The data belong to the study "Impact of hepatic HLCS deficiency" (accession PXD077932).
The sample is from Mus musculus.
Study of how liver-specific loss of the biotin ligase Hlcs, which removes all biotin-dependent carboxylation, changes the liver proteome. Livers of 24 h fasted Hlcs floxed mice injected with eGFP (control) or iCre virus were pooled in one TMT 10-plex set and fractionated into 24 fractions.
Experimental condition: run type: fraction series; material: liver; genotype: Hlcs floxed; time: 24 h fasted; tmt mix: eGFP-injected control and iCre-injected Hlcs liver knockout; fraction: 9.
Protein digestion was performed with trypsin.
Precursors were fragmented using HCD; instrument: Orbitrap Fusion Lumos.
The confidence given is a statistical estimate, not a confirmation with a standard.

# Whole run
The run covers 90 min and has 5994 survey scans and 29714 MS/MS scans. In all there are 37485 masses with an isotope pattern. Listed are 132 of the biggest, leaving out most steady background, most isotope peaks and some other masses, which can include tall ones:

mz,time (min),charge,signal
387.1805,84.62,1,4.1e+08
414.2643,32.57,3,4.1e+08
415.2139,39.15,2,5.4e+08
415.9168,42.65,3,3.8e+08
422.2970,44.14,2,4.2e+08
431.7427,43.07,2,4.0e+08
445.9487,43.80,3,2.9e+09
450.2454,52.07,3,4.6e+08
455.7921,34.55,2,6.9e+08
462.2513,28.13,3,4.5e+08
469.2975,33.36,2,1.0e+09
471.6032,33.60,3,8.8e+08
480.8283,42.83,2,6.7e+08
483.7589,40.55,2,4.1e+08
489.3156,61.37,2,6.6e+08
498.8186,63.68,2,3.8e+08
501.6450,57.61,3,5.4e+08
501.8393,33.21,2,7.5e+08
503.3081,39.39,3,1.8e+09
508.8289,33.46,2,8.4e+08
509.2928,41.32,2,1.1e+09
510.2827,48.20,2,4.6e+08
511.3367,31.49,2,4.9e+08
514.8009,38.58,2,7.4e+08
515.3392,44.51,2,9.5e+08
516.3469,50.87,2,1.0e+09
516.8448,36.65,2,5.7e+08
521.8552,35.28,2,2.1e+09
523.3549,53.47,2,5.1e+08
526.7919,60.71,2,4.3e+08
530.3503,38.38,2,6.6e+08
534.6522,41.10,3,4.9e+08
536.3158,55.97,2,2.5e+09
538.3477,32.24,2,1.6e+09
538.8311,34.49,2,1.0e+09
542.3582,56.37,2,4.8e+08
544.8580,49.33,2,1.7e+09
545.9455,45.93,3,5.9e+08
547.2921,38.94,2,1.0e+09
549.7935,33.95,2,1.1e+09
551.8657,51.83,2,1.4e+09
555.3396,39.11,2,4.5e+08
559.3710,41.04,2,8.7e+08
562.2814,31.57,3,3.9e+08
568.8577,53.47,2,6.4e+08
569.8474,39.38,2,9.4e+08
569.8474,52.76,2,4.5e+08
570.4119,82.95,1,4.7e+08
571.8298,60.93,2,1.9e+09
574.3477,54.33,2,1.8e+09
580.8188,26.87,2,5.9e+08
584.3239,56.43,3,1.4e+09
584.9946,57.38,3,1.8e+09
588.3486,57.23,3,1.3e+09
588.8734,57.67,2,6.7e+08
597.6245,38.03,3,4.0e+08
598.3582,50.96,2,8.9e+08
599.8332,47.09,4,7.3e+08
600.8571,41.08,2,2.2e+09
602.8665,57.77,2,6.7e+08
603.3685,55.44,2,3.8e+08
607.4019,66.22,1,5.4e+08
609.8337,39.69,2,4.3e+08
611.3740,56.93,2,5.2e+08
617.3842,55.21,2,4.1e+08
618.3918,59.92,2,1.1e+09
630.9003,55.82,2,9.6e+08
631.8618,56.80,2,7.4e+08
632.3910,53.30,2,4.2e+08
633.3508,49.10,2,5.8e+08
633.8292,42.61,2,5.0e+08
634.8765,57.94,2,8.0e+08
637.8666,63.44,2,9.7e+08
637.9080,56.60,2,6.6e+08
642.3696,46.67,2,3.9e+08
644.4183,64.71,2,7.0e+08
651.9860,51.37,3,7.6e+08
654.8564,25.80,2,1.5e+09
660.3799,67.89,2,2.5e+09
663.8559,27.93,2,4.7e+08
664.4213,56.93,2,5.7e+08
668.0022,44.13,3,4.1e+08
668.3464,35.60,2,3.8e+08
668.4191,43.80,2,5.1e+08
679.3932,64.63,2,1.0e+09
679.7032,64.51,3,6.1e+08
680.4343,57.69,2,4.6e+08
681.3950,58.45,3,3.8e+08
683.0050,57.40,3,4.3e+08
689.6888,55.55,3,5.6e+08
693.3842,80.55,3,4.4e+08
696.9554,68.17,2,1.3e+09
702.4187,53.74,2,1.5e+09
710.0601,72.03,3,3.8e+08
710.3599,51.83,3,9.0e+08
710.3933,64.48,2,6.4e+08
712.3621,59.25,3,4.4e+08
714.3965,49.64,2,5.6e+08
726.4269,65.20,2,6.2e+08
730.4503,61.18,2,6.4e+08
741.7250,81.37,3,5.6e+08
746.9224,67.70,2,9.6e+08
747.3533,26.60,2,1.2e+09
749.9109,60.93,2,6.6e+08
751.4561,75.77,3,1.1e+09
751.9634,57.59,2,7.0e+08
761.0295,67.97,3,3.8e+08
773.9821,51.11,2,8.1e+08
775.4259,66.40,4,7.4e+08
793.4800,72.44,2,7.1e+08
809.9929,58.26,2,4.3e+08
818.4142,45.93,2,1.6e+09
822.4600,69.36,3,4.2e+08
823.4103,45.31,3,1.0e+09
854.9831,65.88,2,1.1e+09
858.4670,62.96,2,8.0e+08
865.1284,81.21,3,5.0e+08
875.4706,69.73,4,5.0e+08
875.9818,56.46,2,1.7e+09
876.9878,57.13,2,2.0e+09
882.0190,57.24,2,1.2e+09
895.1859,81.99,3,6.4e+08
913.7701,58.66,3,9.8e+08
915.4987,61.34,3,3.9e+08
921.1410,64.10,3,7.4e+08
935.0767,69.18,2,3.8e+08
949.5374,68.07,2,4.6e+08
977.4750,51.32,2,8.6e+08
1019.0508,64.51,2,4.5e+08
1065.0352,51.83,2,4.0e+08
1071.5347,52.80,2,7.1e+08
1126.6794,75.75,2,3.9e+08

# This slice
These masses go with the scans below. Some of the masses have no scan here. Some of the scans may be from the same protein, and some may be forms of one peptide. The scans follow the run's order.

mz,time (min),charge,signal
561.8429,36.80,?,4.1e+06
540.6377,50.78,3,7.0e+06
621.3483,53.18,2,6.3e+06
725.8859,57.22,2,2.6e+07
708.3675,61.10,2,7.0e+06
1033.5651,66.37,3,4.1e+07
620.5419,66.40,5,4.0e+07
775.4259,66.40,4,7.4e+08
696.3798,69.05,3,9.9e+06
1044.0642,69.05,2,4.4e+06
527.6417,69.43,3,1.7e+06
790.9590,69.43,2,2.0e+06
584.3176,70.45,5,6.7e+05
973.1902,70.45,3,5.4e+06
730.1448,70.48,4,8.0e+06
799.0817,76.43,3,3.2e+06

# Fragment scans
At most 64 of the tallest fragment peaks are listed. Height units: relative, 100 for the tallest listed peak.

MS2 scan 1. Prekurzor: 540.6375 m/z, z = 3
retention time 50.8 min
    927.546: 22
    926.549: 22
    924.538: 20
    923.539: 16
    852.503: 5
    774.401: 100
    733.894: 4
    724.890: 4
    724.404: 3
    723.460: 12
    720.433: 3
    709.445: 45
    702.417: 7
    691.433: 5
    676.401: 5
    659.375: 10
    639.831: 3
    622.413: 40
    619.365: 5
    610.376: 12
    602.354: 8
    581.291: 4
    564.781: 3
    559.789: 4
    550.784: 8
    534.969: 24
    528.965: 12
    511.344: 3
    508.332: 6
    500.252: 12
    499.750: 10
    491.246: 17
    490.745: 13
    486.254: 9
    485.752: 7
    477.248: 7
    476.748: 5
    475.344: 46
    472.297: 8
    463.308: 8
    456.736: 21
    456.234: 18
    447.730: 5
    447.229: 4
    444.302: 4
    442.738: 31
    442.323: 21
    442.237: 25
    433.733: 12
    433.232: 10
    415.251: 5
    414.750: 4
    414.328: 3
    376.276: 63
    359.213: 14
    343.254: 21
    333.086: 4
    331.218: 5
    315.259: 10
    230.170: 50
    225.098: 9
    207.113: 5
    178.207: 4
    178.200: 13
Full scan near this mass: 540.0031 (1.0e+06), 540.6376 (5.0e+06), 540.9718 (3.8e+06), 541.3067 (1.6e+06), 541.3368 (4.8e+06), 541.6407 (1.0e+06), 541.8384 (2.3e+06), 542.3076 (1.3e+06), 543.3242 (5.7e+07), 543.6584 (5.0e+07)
Possible sequences:
  [+229.1629]-LVC[+57.0215]GDHSFVK[+229.1629] | firm
From: Interferon-activable protein 211 (Ifi211, P0DOV1) (or a close relative)
Fragment ions: int HS (225.098), intact tag (230.170), a1+ (315.259), int C[+57.0215]GD (333.086), b1+ (343.254), y1+ (376.276), a2+ (414.328), y5-H2O++ (414.750), b2+ (442.323), b6-H2O++ (447.229), b6++ (456.234), y2+ (475.344), b7-H2O++ (490.745), b7++ (499.750), b7++ isotope (500.252), b3+ (602.354), y3+ (622.413), b4+ (659.375), y4-H2O+ (691.433), y4+ (709.445), b5+ (774.401)

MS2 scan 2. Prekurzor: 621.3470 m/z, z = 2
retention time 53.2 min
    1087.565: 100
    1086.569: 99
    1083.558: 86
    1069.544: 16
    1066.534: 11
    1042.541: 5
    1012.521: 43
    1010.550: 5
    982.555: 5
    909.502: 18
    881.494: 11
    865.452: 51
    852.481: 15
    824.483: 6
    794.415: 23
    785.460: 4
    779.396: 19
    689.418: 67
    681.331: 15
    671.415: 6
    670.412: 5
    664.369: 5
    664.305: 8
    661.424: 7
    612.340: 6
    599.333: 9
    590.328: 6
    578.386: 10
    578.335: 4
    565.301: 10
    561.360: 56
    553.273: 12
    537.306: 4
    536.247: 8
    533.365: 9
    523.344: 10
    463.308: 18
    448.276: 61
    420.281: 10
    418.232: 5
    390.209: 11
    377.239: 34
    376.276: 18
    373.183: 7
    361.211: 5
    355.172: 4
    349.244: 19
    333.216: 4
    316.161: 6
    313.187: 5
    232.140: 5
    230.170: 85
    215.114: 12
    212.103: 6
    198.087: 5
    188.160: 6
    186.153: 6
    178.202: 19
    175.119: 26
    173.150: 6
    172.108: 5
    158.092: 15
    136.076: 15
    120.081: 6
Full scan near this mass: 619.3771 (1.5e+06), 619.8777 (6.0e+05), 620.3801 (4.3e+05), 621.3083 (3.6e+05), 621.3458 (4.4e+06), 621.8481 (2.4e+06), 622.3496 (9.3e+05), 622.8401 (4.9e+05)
Possible sequences:
  [+229.1629]-FAIQYGTGR | firm
From: Napsin-A (Napsa, O09043)
Fragment ions: imm(F) (120.081), imm(Y) (136.076), y1-NH3+ (158.092), y1+ (175.119), y2-NH3+ (215.114), intact tag (230.170), y2+ (232.140), int AIQ (313.187), y3-NH3+ (316.161), a1+ (349.244), y4-NH3+ (373.183), b1+ (377.239), y4+ (390.209), a2+ (420.281), b2+ (448.276), a3+ (533.365), y5-NH3+ (536.247), y5+ (553.273), b3+ (561.360), p-H2O++ (612.340), a4+ (661.424), y6-NH3+ (664.305), y6+ (681.331), b4+ (689.418), y7+ (794.415), a5+ (824.483), b5+ (852.481), y8+ (865.452), b6+ (909.502), a7+ (982.555), b7+ (1010.550)
Probably mixed in: [+229.1629]-MGFVDSK[+229.1629], charge 2, m/z 621.35; its peaks: y1+ (376.276), b2+ (418.232), y2+ (463.308), b3+ (565.301), y3+ (578.335), b4+ (664.369), b5+ (779.396), y6+ (881.494)

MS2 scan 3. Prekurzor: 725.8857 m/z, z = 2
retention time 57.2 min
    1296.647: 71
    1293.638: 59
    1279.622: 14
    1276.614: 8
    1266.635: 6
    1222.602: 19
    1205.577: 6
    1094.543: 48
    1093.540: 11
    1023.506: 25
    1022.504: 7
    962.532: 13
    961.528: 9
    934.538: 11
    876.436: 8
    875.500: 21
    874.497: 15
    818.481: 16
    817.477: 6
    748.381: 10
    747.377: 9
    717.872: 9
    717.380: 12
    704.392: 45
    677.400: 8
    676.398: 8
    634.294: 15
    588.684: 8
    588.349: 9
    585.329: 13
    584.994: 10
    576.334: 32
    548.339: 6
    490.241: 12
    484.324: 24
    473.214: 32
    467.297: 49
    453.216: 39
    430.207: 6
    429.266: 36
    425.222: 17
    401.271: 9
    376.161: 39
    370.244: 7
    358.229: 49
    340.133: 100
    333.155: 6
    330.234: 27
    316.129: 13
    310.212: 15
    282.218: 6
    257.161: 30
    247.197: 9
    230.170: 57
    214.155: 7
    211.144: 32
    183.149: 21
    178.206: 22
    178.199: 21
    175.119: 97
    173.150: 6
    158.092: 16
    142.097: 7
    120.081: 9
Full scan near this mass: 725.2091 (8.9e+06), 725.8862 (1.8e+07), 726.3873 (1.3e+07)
Possible sequences:
  [+229.1629]-QAFQIGSPW[+31.9898]R | good
From: Aldehyde dehydrogenase 1A1 (Aldh1a1, P24549) (or a close relative)
Fragment ions: imm(F) (120.081), y1-NH3+ (158.092), y1+ (175.119), intact tag (230.170), a1+ (330.234), b1+ (358.229), y2-NH3+ (376.161), a2+ (401.271), b2+ (429.266), y3-NH3+ (473.214), y3+ (490.241), a3+ (548.339), b3+ (576.334), y5+ (634.294), a4+ (676.398), b4+ (704.392), y6+ (747.377), b5+ (817.477), b6+ (874.497), b7+ (961.528), y8+ (1022.504), y9+ (1093.540)

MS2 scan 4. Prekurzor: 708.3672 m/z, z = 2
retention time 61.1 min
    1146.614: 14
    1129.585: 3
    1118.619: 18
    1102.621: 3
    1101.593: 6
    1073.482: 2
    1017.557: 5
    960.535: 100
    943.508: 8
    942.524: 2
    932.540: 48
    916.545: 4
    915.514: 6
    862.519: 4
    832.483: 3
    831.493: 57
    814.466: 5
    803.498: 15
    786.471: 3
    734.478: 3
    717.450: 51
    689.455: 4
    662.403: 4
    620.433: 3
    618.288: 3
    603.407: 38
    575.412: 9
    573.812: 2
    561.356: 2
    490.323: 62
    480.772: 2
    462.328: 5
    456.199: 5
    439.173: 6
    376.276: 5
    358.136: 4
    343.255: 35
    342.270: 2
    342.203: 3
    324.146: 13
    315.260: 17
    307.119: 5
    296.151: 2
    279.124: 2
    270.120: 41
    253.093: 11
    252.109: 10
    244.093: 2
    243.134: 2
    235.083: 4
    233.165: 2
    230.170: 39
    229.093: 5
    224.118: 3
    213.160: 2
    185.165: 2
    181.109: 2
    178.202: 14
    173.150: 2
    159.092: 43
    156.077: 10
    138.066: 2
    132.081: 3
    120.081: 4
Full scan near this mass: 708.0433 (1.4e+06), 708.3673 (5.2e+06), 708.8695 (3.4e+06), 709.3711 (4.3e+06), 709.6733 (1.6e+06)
Possible sequences:
  [+229.1629]-IFINNEWHN | firm
From: Aldehyde dehydrogenase 1A1 (Aldh1a1, P24549)
Fragment ions: imm(F) (120.081), imm(W) (159.092), int NN (229.093), intact tag (230.170), int NE (244.093), y2-H2O+ (252.109), y2-NH3+ (253.093), y2+ (270.120), int WH-CO (296.151), a1+ (315.260), int WH (324.146), b1+ (343.255), int NNE (358.136), y3-NH3+ (439.173), y3+ (456.199), a2+ (462.328), b2+ (490.323), a3+ (575.412), b3+ (603.407), a4+ (689.455), b4+ (717.450), a5+ (803.498), b5-NH3+ (814.466), b5+ (831.493), a6+ (932.540), b6-H2O+ (942.524), b6-NH3+ (943.508), b6+ (960.535), y8+ (1073.482), a7+ (1118.619), b7-NH3+ (1129.585), b7+ (1146.614)

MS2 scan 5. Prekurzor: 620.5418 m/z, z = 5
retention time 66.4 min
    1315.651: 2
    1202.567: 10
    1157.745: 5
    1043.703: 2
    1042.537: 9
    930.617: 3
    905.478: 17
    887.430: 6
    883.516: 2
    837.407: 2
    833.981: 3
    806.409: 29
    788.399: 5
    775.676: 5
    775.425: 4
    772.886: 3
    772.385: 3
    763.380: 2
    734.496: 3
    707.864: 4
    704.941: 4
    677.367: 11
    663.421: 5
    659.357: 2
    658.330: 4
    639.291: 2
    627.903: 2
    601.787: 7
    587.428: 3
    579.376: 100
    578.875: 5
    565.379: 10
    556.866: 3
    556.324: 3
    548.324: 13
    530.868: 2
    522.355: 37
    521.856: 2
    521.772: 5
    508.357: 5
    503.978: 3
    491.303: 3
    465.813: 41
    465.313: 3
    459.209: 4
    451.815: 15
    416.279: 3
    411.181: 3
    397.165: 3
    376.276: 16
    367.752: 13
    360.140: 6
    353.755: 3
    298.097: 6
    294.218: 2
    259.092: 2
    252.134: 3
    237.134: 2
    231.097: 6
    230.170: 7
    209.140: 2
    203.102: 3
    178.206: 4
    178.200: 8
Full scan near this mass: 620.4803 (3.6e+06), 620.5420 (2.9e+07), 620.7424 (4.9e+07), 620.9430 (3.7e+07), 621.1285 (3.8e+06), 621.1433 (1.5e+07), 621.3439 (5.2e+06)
Possible sequences:
  [+229.1629]-K[+229.1629]FPVLNPATEEVIC[+57.0215]HVEEGDK[+229.1629] | firm
From: Aldehyde dehydrogenase 1A1 (Aldh1a1, P24549) (or a close relative)
Fragment ions: int TE-CO (203.102), int HV-CO (209.140), intact tag (230.170), int TE (231.097), int HV (237.134), int EE (259.092), b1++ (294.218), int C[+57.0215]H (298.097), int TEE (360.140), b2++ (367.752), y1+ (376.276), int C[+57.0215]HV (397.165), int IC[+57.0215]H (411.181), b3++ (416.279), int TEEV (459.209), b4++ (465.813), y2+ (491.303), y7++ (521.772), b5++ (522.355), y3+ (548.324), b6++ (579.376), b1+ (587.428), y8++ (601.787), b7++ (627.903), y9++ (658.330), y4-H2O+ (659.357), b8++ (663.421), y4+ (677.367), b9-H2O++ (704.941), y10++ (707.864), b2+ (734.496), y11-H2O++ (763.380), y11++ (772.385), y11++ isotope (772.886), p++++ (775.425), p++++ isotope (775.676), y5-H2O+ (788.399), y5+ (806.409), b11-H2O++ (833.981), b12-H2O++ (883.516), y13++ (887.430), y6+ (905.478), b4+ (930.617), y7+ (1042.537), b5+ (1043.703), b6+ (1157.745), y8+ (1202.567), y9+ (1315.651)

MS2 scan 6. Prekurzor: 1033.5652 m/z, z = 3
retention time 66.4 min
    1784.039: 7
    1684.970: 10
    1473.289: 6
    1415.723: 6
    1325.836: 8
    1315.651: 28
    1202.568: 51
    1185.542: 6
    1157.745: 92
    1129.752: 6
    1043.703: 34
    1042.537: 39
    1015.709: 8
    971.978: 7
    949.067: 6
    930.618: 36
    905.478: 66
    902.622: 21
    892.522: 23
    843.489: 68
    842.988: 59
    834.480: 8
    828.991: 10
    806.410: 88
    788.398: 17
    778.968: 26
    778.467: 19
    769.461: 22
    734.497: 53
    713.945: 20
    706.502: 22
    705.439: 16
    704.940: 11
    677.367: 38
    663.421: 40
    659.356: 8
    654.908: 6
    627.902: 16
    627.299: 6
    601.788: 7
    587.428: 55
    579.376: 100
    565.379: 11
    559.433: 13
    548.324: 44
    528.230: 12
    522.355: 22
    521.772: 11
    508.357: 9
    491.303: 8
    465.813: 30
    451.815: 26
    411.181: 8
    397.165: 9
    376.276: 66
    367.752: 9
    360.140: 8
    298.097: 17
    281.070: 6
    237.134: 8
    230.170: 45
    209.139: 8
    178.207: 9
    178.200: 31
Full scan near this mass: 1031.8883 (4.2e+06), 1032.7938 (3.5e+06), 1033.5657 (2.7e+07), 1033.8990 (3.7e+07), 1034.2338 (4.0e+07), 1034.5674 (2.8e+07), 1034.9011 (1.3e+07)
Same neutral mass as scan 5, in a different charge state and at about the same time. Shared peaks include scan 5's y4+, y5+, y6+, y7+, y7++, y8+, y8++ and y9+.
Possible sequences:
  [+229.1629]-K[+229.1629]FPVLNPATEEVIC[+57.0215]HVEEGDK[+229.1629] | firm
From: Aldehyde dehydrogenase 1A1 (Aldh1a1, P24549) (or a close relative)
Fragment ions: int HV-CO (209.139), intact tag (230.170), int HV (237.134), int C[+57.0215]H (298.097), int TEE (360.140), b2++ (367.752), y1+ (376.276), int C[+57.0215]HV (397.165), int IC[+57.0215]H (411.181), b4++ (465.813), y2+ (491.303), y7++ (521.772), b5++ (522.355), int PATEE (528.230), y3+ (548.324), a1+ (559.433), b6++ (579.376), b1+ (587.428), y8++ (601.788), int PATEEV (627.299), b7++ (627.902), b8-NH3++ (654.908), y4-H2O+ (659.356), b8++ (663.421), y4+ (677.367), b9-H2O++ (704.940), b9-H2O++ isotope (705.439), a2+ (706.502), b9++ (713.945), b2+ (734.497), b10-H2O++ (769.461), b10++ (778.467), b10++ isotope (778.968), y5-H2O+ (788.398), y5+ (806.410), b11-NH3++ (834.480), b11++ (842.988), b11++ isotope (843.489), b12++ (892.522), a4+ (902.622), y6+ (905.478), b4+ (930.618), b13++ (949.067), a5+ (1015.709), y7+ (1042.537), b5+ (1043.703), a6+ (1129.752), b6+ (1157.745), y8-NH3+ (1185.542), y8+ (1202.568), y9+ (1315.651), b8+ (1325.836), b11+ (1684.970), b12+ (1784.039)

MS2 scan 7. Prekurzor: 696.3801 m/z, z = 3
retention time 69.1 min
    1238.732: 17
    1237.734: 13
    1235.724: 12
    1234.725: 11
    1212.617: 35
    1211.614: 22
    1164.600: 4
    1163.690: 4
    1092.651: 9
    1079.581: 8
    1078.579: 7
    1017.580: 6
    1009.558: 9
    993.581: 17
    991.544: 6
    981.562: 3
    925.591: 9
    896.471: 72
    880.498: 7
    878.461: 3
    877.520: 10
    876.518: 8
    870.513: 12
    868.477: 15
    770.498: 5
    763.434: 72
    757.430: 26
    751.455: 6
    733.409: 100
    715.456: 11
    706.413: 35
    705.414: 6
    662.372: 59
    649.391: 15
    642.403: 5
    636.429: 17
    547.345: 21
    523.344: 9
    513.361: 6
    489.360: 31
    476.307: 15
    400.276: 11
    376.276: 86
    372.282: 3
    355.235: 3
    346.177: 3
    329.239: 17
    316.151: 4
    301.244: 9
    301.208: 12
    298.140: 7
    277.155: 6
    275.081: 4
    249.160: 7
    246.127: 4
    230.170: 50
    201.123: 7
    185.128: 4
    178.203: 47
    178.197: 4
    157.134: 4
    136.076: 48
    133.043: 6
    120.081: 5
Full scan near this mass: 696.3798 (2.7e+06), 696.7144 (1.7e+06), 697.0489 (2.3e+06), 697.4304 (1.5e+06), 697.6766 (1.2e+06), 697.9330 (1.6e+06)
Possible sequences:
  [+229.1629]-VFAN[+0.9840]AYLSDLGGC[+57.0215]IK[+229.1629] | firm
From: Aldehyde dehydrogenase 1A1 (Aldh1a1, P24549)
Fragment ions: imm(F) (120.081), imm(C(cam)) (133.043), imm(Y) (136.076), int LS (201.123), intact tag (230.170), int YL-CO (249.160), int GGC[+57.0215] (275.081), int YL (277.155), int LSD-H2O (298.140), a1+ (301.244), int LSD (316.151), b1+ (329.239), y1+ (376.276), b2+ (476.307), y2+ (489.360), b3+ (547.345), y3+ (649.391), b4+ (662.372), a5+ (705.414), y4+ (706.413), b5+ (733.409), y5+ (763.434), a6+ (868.477), y6+ (876.518), b6-H2O+ (878.461), b6+ (896.471), a7+ (981.562), y7+ (991.544), b7+ (1009.558), y8+ (1078.579), y8+ isotope (1079.581), b9+ (1211.614)

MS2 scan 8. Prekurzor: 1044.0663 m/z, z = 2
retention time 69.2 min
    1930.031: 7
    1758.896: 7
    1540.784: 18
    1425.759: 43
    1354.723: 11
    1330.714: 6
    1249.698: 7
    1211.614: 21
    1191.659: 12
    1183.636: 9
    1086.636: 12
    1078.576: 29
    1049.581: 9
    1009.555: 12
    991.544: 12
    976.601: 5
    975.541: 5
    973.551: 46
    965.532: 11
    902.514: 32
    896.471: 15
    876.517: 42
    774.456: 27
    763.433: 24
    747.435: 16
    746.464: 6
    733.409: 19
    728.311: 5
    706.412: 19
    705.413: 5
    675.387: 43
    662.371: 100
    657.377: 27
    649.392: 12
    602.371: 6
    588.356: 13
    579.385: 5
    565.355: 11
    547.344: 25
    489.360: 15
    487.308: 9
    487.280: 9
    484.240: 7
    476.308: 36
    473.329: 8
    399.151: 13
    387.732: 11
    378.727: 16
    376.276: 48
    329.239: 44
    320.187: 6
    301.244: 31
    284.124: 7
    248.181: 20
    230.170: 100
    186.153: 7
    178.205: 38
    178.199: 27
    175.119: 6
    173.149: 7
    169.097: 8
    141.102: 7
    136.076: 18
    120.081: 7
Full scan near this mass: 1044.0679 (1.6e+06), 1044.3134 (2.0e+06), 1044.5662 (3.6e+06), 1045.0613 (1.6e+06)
The same neutral mass as scan 7, at another charge and at about the same time. The peaks in common include scan 7's y1+, y2+, y3+, y4+, y5+, y6+, y7+ and y8+.
Possible sequences:
  [+229.1629]-VFAN[+0.9840]AYLSDLGGC[+57.0215]IK[+229.1629] | firm
From: Aldehyde dehydrogenase 1A1 (Aldh1a1, P24549)
Fragment ions: imm(F) (120.081), imm(Y) (136.076), intact tag (230.170), a1+ (301.244), b1+ (329.239), y1+ (376.276), b2+ (476.308), y2+ (489.360), b3+ (547.344), y3+ (649.392), b4+ (662.371), a5+ (705.413), y4+ (706.412), b5+ (733.409), y5+ (763.433), y6+ (876.517), b6+ (896.471), y7+ (991.544), b7+ (1009.555), y8+ (1078.576), y9+ (1191.659), b9+ (1211.614), y10+ (1354.723), y11+ (1425.759), y12+ (1540.784), y14+ (1758.896)

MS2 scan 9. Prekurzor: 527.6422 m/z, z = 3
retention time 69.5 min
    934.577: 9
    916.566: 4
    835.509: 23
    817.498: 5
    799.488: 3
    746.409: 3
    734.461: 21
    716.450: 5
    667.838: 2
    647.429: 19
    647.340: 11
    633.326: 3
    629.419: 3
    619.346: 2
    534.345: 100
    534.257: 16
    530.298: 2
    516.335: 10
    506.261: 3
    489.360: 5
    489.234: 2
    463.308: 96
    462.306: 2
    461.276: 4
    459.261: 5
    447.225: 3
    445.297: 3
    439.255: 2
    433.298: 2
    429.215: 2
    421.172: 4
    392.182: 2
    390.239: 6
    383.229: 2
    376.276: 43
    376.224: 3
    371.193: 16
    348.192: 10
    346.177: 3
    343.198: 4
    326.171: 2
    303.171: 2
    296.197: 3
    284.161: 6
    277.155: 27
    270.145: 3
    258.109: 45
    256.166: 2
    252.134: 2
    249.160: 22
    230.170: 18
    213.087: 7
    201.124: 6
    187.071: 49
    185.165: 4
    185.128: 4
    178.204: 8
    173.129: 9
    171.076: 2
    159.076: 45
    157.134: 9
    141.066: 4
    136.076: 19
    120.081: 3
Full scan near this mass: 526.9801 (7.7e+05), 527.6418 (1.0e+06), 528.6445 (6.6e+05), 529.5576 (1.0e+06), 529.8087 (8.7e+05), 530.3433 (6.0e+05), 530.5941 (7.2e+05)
Possible sequences:
  DAAIYLVTSLASK[+229.1629] | firm
From: Exportin-2 (Cse1l, Q9ERK4)
Fragment ions: imm(Y) (136.076), int AI-CO (157.134), a2+ (159.076), int VT-CO (173.129), int AI (185.128), b2+ (187.071), int VT (201.124), intact tag (230.170), int IY-CO (249.160), int AAI (256.166), b3+ (258.109), int IY (277.155), a4+ (343.198), int AIY (348.192), b4+ (371.193), int YLV (376.224), y1+ (376.276), int IYL (390.239), y2-H2O+ (445.297), int AIYL (461.276), y2+ (463.308), a5+ (506.261), y3-H2O+ (516.335), b5+ (534.257), y3+ (534.345), a6+ (619.346), y4-H2O+ (629.419), b6+ (647.340), y4+ (647.429), y5-H2O+ (716.450), y5+ (734.461), b7+ (746.409), y6-H2O+ (817.498), y6+ (835.509), y7-H2O+ (916.566), y7+ (934.577)

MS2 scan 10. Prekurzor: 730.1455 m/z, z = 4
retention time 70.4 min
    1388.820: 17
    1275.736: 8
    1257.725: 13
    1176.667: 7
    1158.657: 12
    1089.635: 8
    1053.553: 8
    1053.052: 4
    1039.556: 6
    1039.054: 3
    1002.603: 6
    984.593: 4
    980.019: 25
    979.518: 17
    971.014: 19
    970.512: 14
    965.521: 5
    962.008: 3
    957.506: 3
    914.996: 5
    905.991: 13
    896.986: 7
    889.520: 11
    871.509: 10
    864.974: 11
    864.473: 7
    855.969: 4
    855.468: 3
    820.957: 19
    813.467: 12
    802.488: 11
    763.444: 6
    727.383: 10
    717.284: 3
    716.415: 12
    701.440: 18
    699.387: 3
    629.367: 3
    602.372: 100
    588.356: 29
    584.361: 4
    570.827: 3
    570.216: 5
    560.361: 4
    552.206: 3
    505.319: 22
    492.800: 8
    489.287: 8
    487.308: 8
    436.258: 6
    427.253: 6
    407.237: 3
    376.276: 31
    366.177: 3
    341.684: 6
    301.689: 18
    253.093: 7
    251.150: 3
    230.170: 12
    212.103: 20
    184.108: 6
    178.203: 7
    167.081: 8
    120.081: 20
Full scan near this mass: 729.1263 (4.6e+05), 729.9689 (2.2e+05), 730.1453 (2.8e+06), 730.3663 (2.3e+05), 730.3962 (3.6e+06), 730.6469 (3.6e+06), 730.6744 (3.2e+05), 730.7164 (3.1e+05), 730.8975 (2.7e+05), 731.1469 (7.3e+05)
Possible sequences:
  [+229.1629]-GTTVITSLSSVLHDSTEFPNPEK[+229.1629] | firm
From: Cytochrome P450 2C37 (Cyp2c37, P56654)
Fragment ions: imm(F) (120.081), int PN-CO (184.108), int PN (212.103), intact tag (230.170), int LH (251.150), int HD (253.093), y3++ (301.689), int LHD (366.177), y1+ (376.276), y5++ (407.237), y2-H2O+ (487.308), b3+ (489.287), y2+ (505.319), a4+ (560.361), y3-H2O+ (584.361), b4+ (588.356), y3+ (602.372), y4-NH3+ (699.387), b5+ (701.440), y4+ (716.415), b13++ (763.444), b6+ (802.488), y5+ (813.467), b14++ (820.957), b15-H2O++ (855.468), b15-H2O++ isotope (855.969), b15++ (864.473), b15++ isotope (864.974), b7-H2O+ (871.509), b7+ (889.520), b16-H2O++ (905.991), b16++ (914.996), b17-H2O++ (970.512), b17-H2O++ isotope (971.014), b17++ (979.518), b17++ isotope (980.019), b8-H2O+ (984.593), b8+ (1002.603), b18++ (1053.052), b18++ isotope (1053.553), b9+ (1089.635), b10-H2O+ (1158.657), b10+ (1176.667), b11-H2O+ (1257.725), b11+ (1275.736), b12+ (1388.820)

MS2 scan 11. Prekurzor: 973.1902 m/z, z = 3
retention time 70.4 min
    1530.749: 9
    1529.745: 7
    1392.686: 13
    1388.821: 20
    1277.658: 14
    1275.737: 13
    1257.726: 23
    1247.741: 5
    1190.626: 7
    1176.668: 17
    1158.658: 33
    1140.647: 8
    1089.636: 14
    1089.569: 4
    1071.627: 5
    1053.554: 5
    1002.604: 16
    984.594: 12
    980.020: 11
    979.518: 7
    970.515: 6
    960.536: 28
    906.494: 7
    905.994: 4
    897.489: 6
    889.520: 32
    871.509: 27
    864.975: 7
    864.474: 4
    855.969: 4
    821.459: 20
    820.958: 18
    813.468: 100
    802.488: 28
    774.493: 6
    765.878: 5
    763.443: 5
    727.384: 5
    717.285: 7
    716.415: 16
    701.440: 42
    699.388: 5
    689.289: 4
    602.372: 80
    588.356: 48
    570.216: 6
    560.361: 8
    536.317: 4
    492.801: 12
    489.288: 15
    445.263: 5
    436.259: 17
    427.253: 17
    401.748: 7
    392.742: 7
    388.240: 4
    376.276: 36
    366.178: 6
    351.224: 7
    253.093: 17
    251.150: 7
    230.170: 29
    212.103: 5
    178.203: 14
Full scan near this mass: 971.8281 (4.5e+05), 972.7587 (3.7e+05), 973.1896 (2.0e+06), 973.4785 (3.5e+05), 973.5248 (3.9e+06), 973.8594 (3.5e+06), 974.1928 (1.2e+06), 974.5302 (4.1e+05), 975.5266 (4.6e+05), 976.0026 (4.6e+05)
Same neutral mass as scan 10, in a different charge state and at about the same time. Shared peaks include scan 10's b13++, b14++, b15++, b17++, y1+, y3+, y4+ and y5+.
Possible sequences:
  [+229.1629]-GTTVITSLSSVLHDSTEFPNPEK[+229.1629] | firm
From: Cytochrome P450 2C37 (Cyp2c37, P56654)
Fragment ions: int PN (212.103), intact tag (230.170), int LH (251.150), int HD (253.093), int LHD (366.178), y1+ (376.276), b2+ (388.240), b3+ (489.288), a4+ (560.361), b4+ (588.356), y3+ (602.372), y4-NH3+ (699.388), b5+ (701.440), y4+ (716.415), b13++ (763.443), a6+ (774.493), b6+ (802.488), y5+ (813.468), b14++ (820.958), b14++ isotope (821.459), b15++ (864.474), b15++ isotope (864.975), b7-H2O+ (871.509), b7+ (889.520), b16-H2O++ (905.994), b16-H2O++ isotope (906.494), y6+ (960.536), b17-H2O++ (970.515), b17++ (979.518), b17++ isotope (980.020), b8-H2O+ (984.594), b8+ (1002.604), b9-H2O+ (1071.627), y7+ (1089.569), b9+ (1089.636), b10-H2O+ (1158.658), b10+ (1176.668), y8+ (1190.626), a11+ (1247.741), b11-H2O+ (1257.726), b11+ (1275.737), y9+ (1277.658), b12+ (1388.821), y10+ (1392.686), y11+ (1529.745), y11+ isotope (1530.749)

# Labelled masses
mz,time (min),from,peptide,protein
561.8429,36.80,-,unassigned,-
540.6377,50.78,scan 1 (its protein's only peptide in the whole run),[+229.1629]-LVC[+57.0215]GDHSFVK[+229.1629],Ifi211 (or a close relative) (rests on one peptide)
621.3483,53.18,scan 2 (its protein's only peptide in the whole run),[+229.1629]-FAIQYGTGR,Napsa (rests on one peptide)
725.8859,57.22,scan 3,[+229.1629]-QAFQIGSPW[+31.9898]R,Aldh1a1 (or a close relative)
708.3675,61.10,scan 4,[+229.1629]-IFINNEWHN,Aldh1a1
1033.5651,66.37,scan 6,[+229.1629]-K[+229.1629]FPVLNPATEEVIC[+57.0215]HVEEGDK[+229.1629],Aldh1a1 (or a close relative)
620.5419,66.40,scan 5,[+229.1629]-K[+229.1629]FPVLNPATEEVIC[+57.0215]HVEEGDK[+229.1629],Aldh1a1 (or a close relative)
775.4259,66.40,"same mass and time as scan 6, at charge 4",[+229.1629]-K[+229.1629]FPVLNPATEEVIC[+57.0215]HVEEGDK[+229.1629],Aldh1a1 (or a close relative)
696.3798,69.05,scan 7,[+229.1629]-VFAN[+0.9840]AYLSDLGGC[+57.0215]IK[+229.1629],Aldh1a1
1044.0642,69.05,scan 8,[+229.1629]-VFAN[+0.9840]AYLSDLGGC[+57.0215]IK[+229.1629],Aldh1a1
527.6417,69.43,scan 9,DAAIYLVTSLASK[+229.1629],Cse1l
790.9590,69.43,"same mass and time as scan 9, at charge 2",DAAIYLVTSLASK[+229.1629],Cse1l
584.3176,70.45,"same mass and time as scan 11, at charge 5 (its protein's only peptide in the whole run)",[+229.1629]-GTTVITSLSSVLHDSTEFPNPEK[+229.1629],Cyp2c37 (rests on one peptide)
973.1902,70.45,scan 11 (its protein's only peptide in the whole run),[+229.1629]-GTTVITSLSSVLHDSTEFPNPEK[+229.1629],Cyp2c37 (rests on one peptide)
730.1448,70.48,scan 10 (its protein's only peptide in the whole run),[+229.1629]-GTTVITSLSSVLHDSTEFPNPEK[+229.1629],Cyp2c37 (rests on one peptide)
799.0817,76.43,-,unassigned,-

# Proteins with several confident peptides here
- Scans 3, 4, 5, 6, 7 and 8: 4 peptides of Aldehyde dehydrogenase 1A1 (Aldh1a1, P24549). These scans cover residues 23-31, 37-57, 69-78 and 114-128 of its 501 residues. 2 of the peptides could also come from a close relative.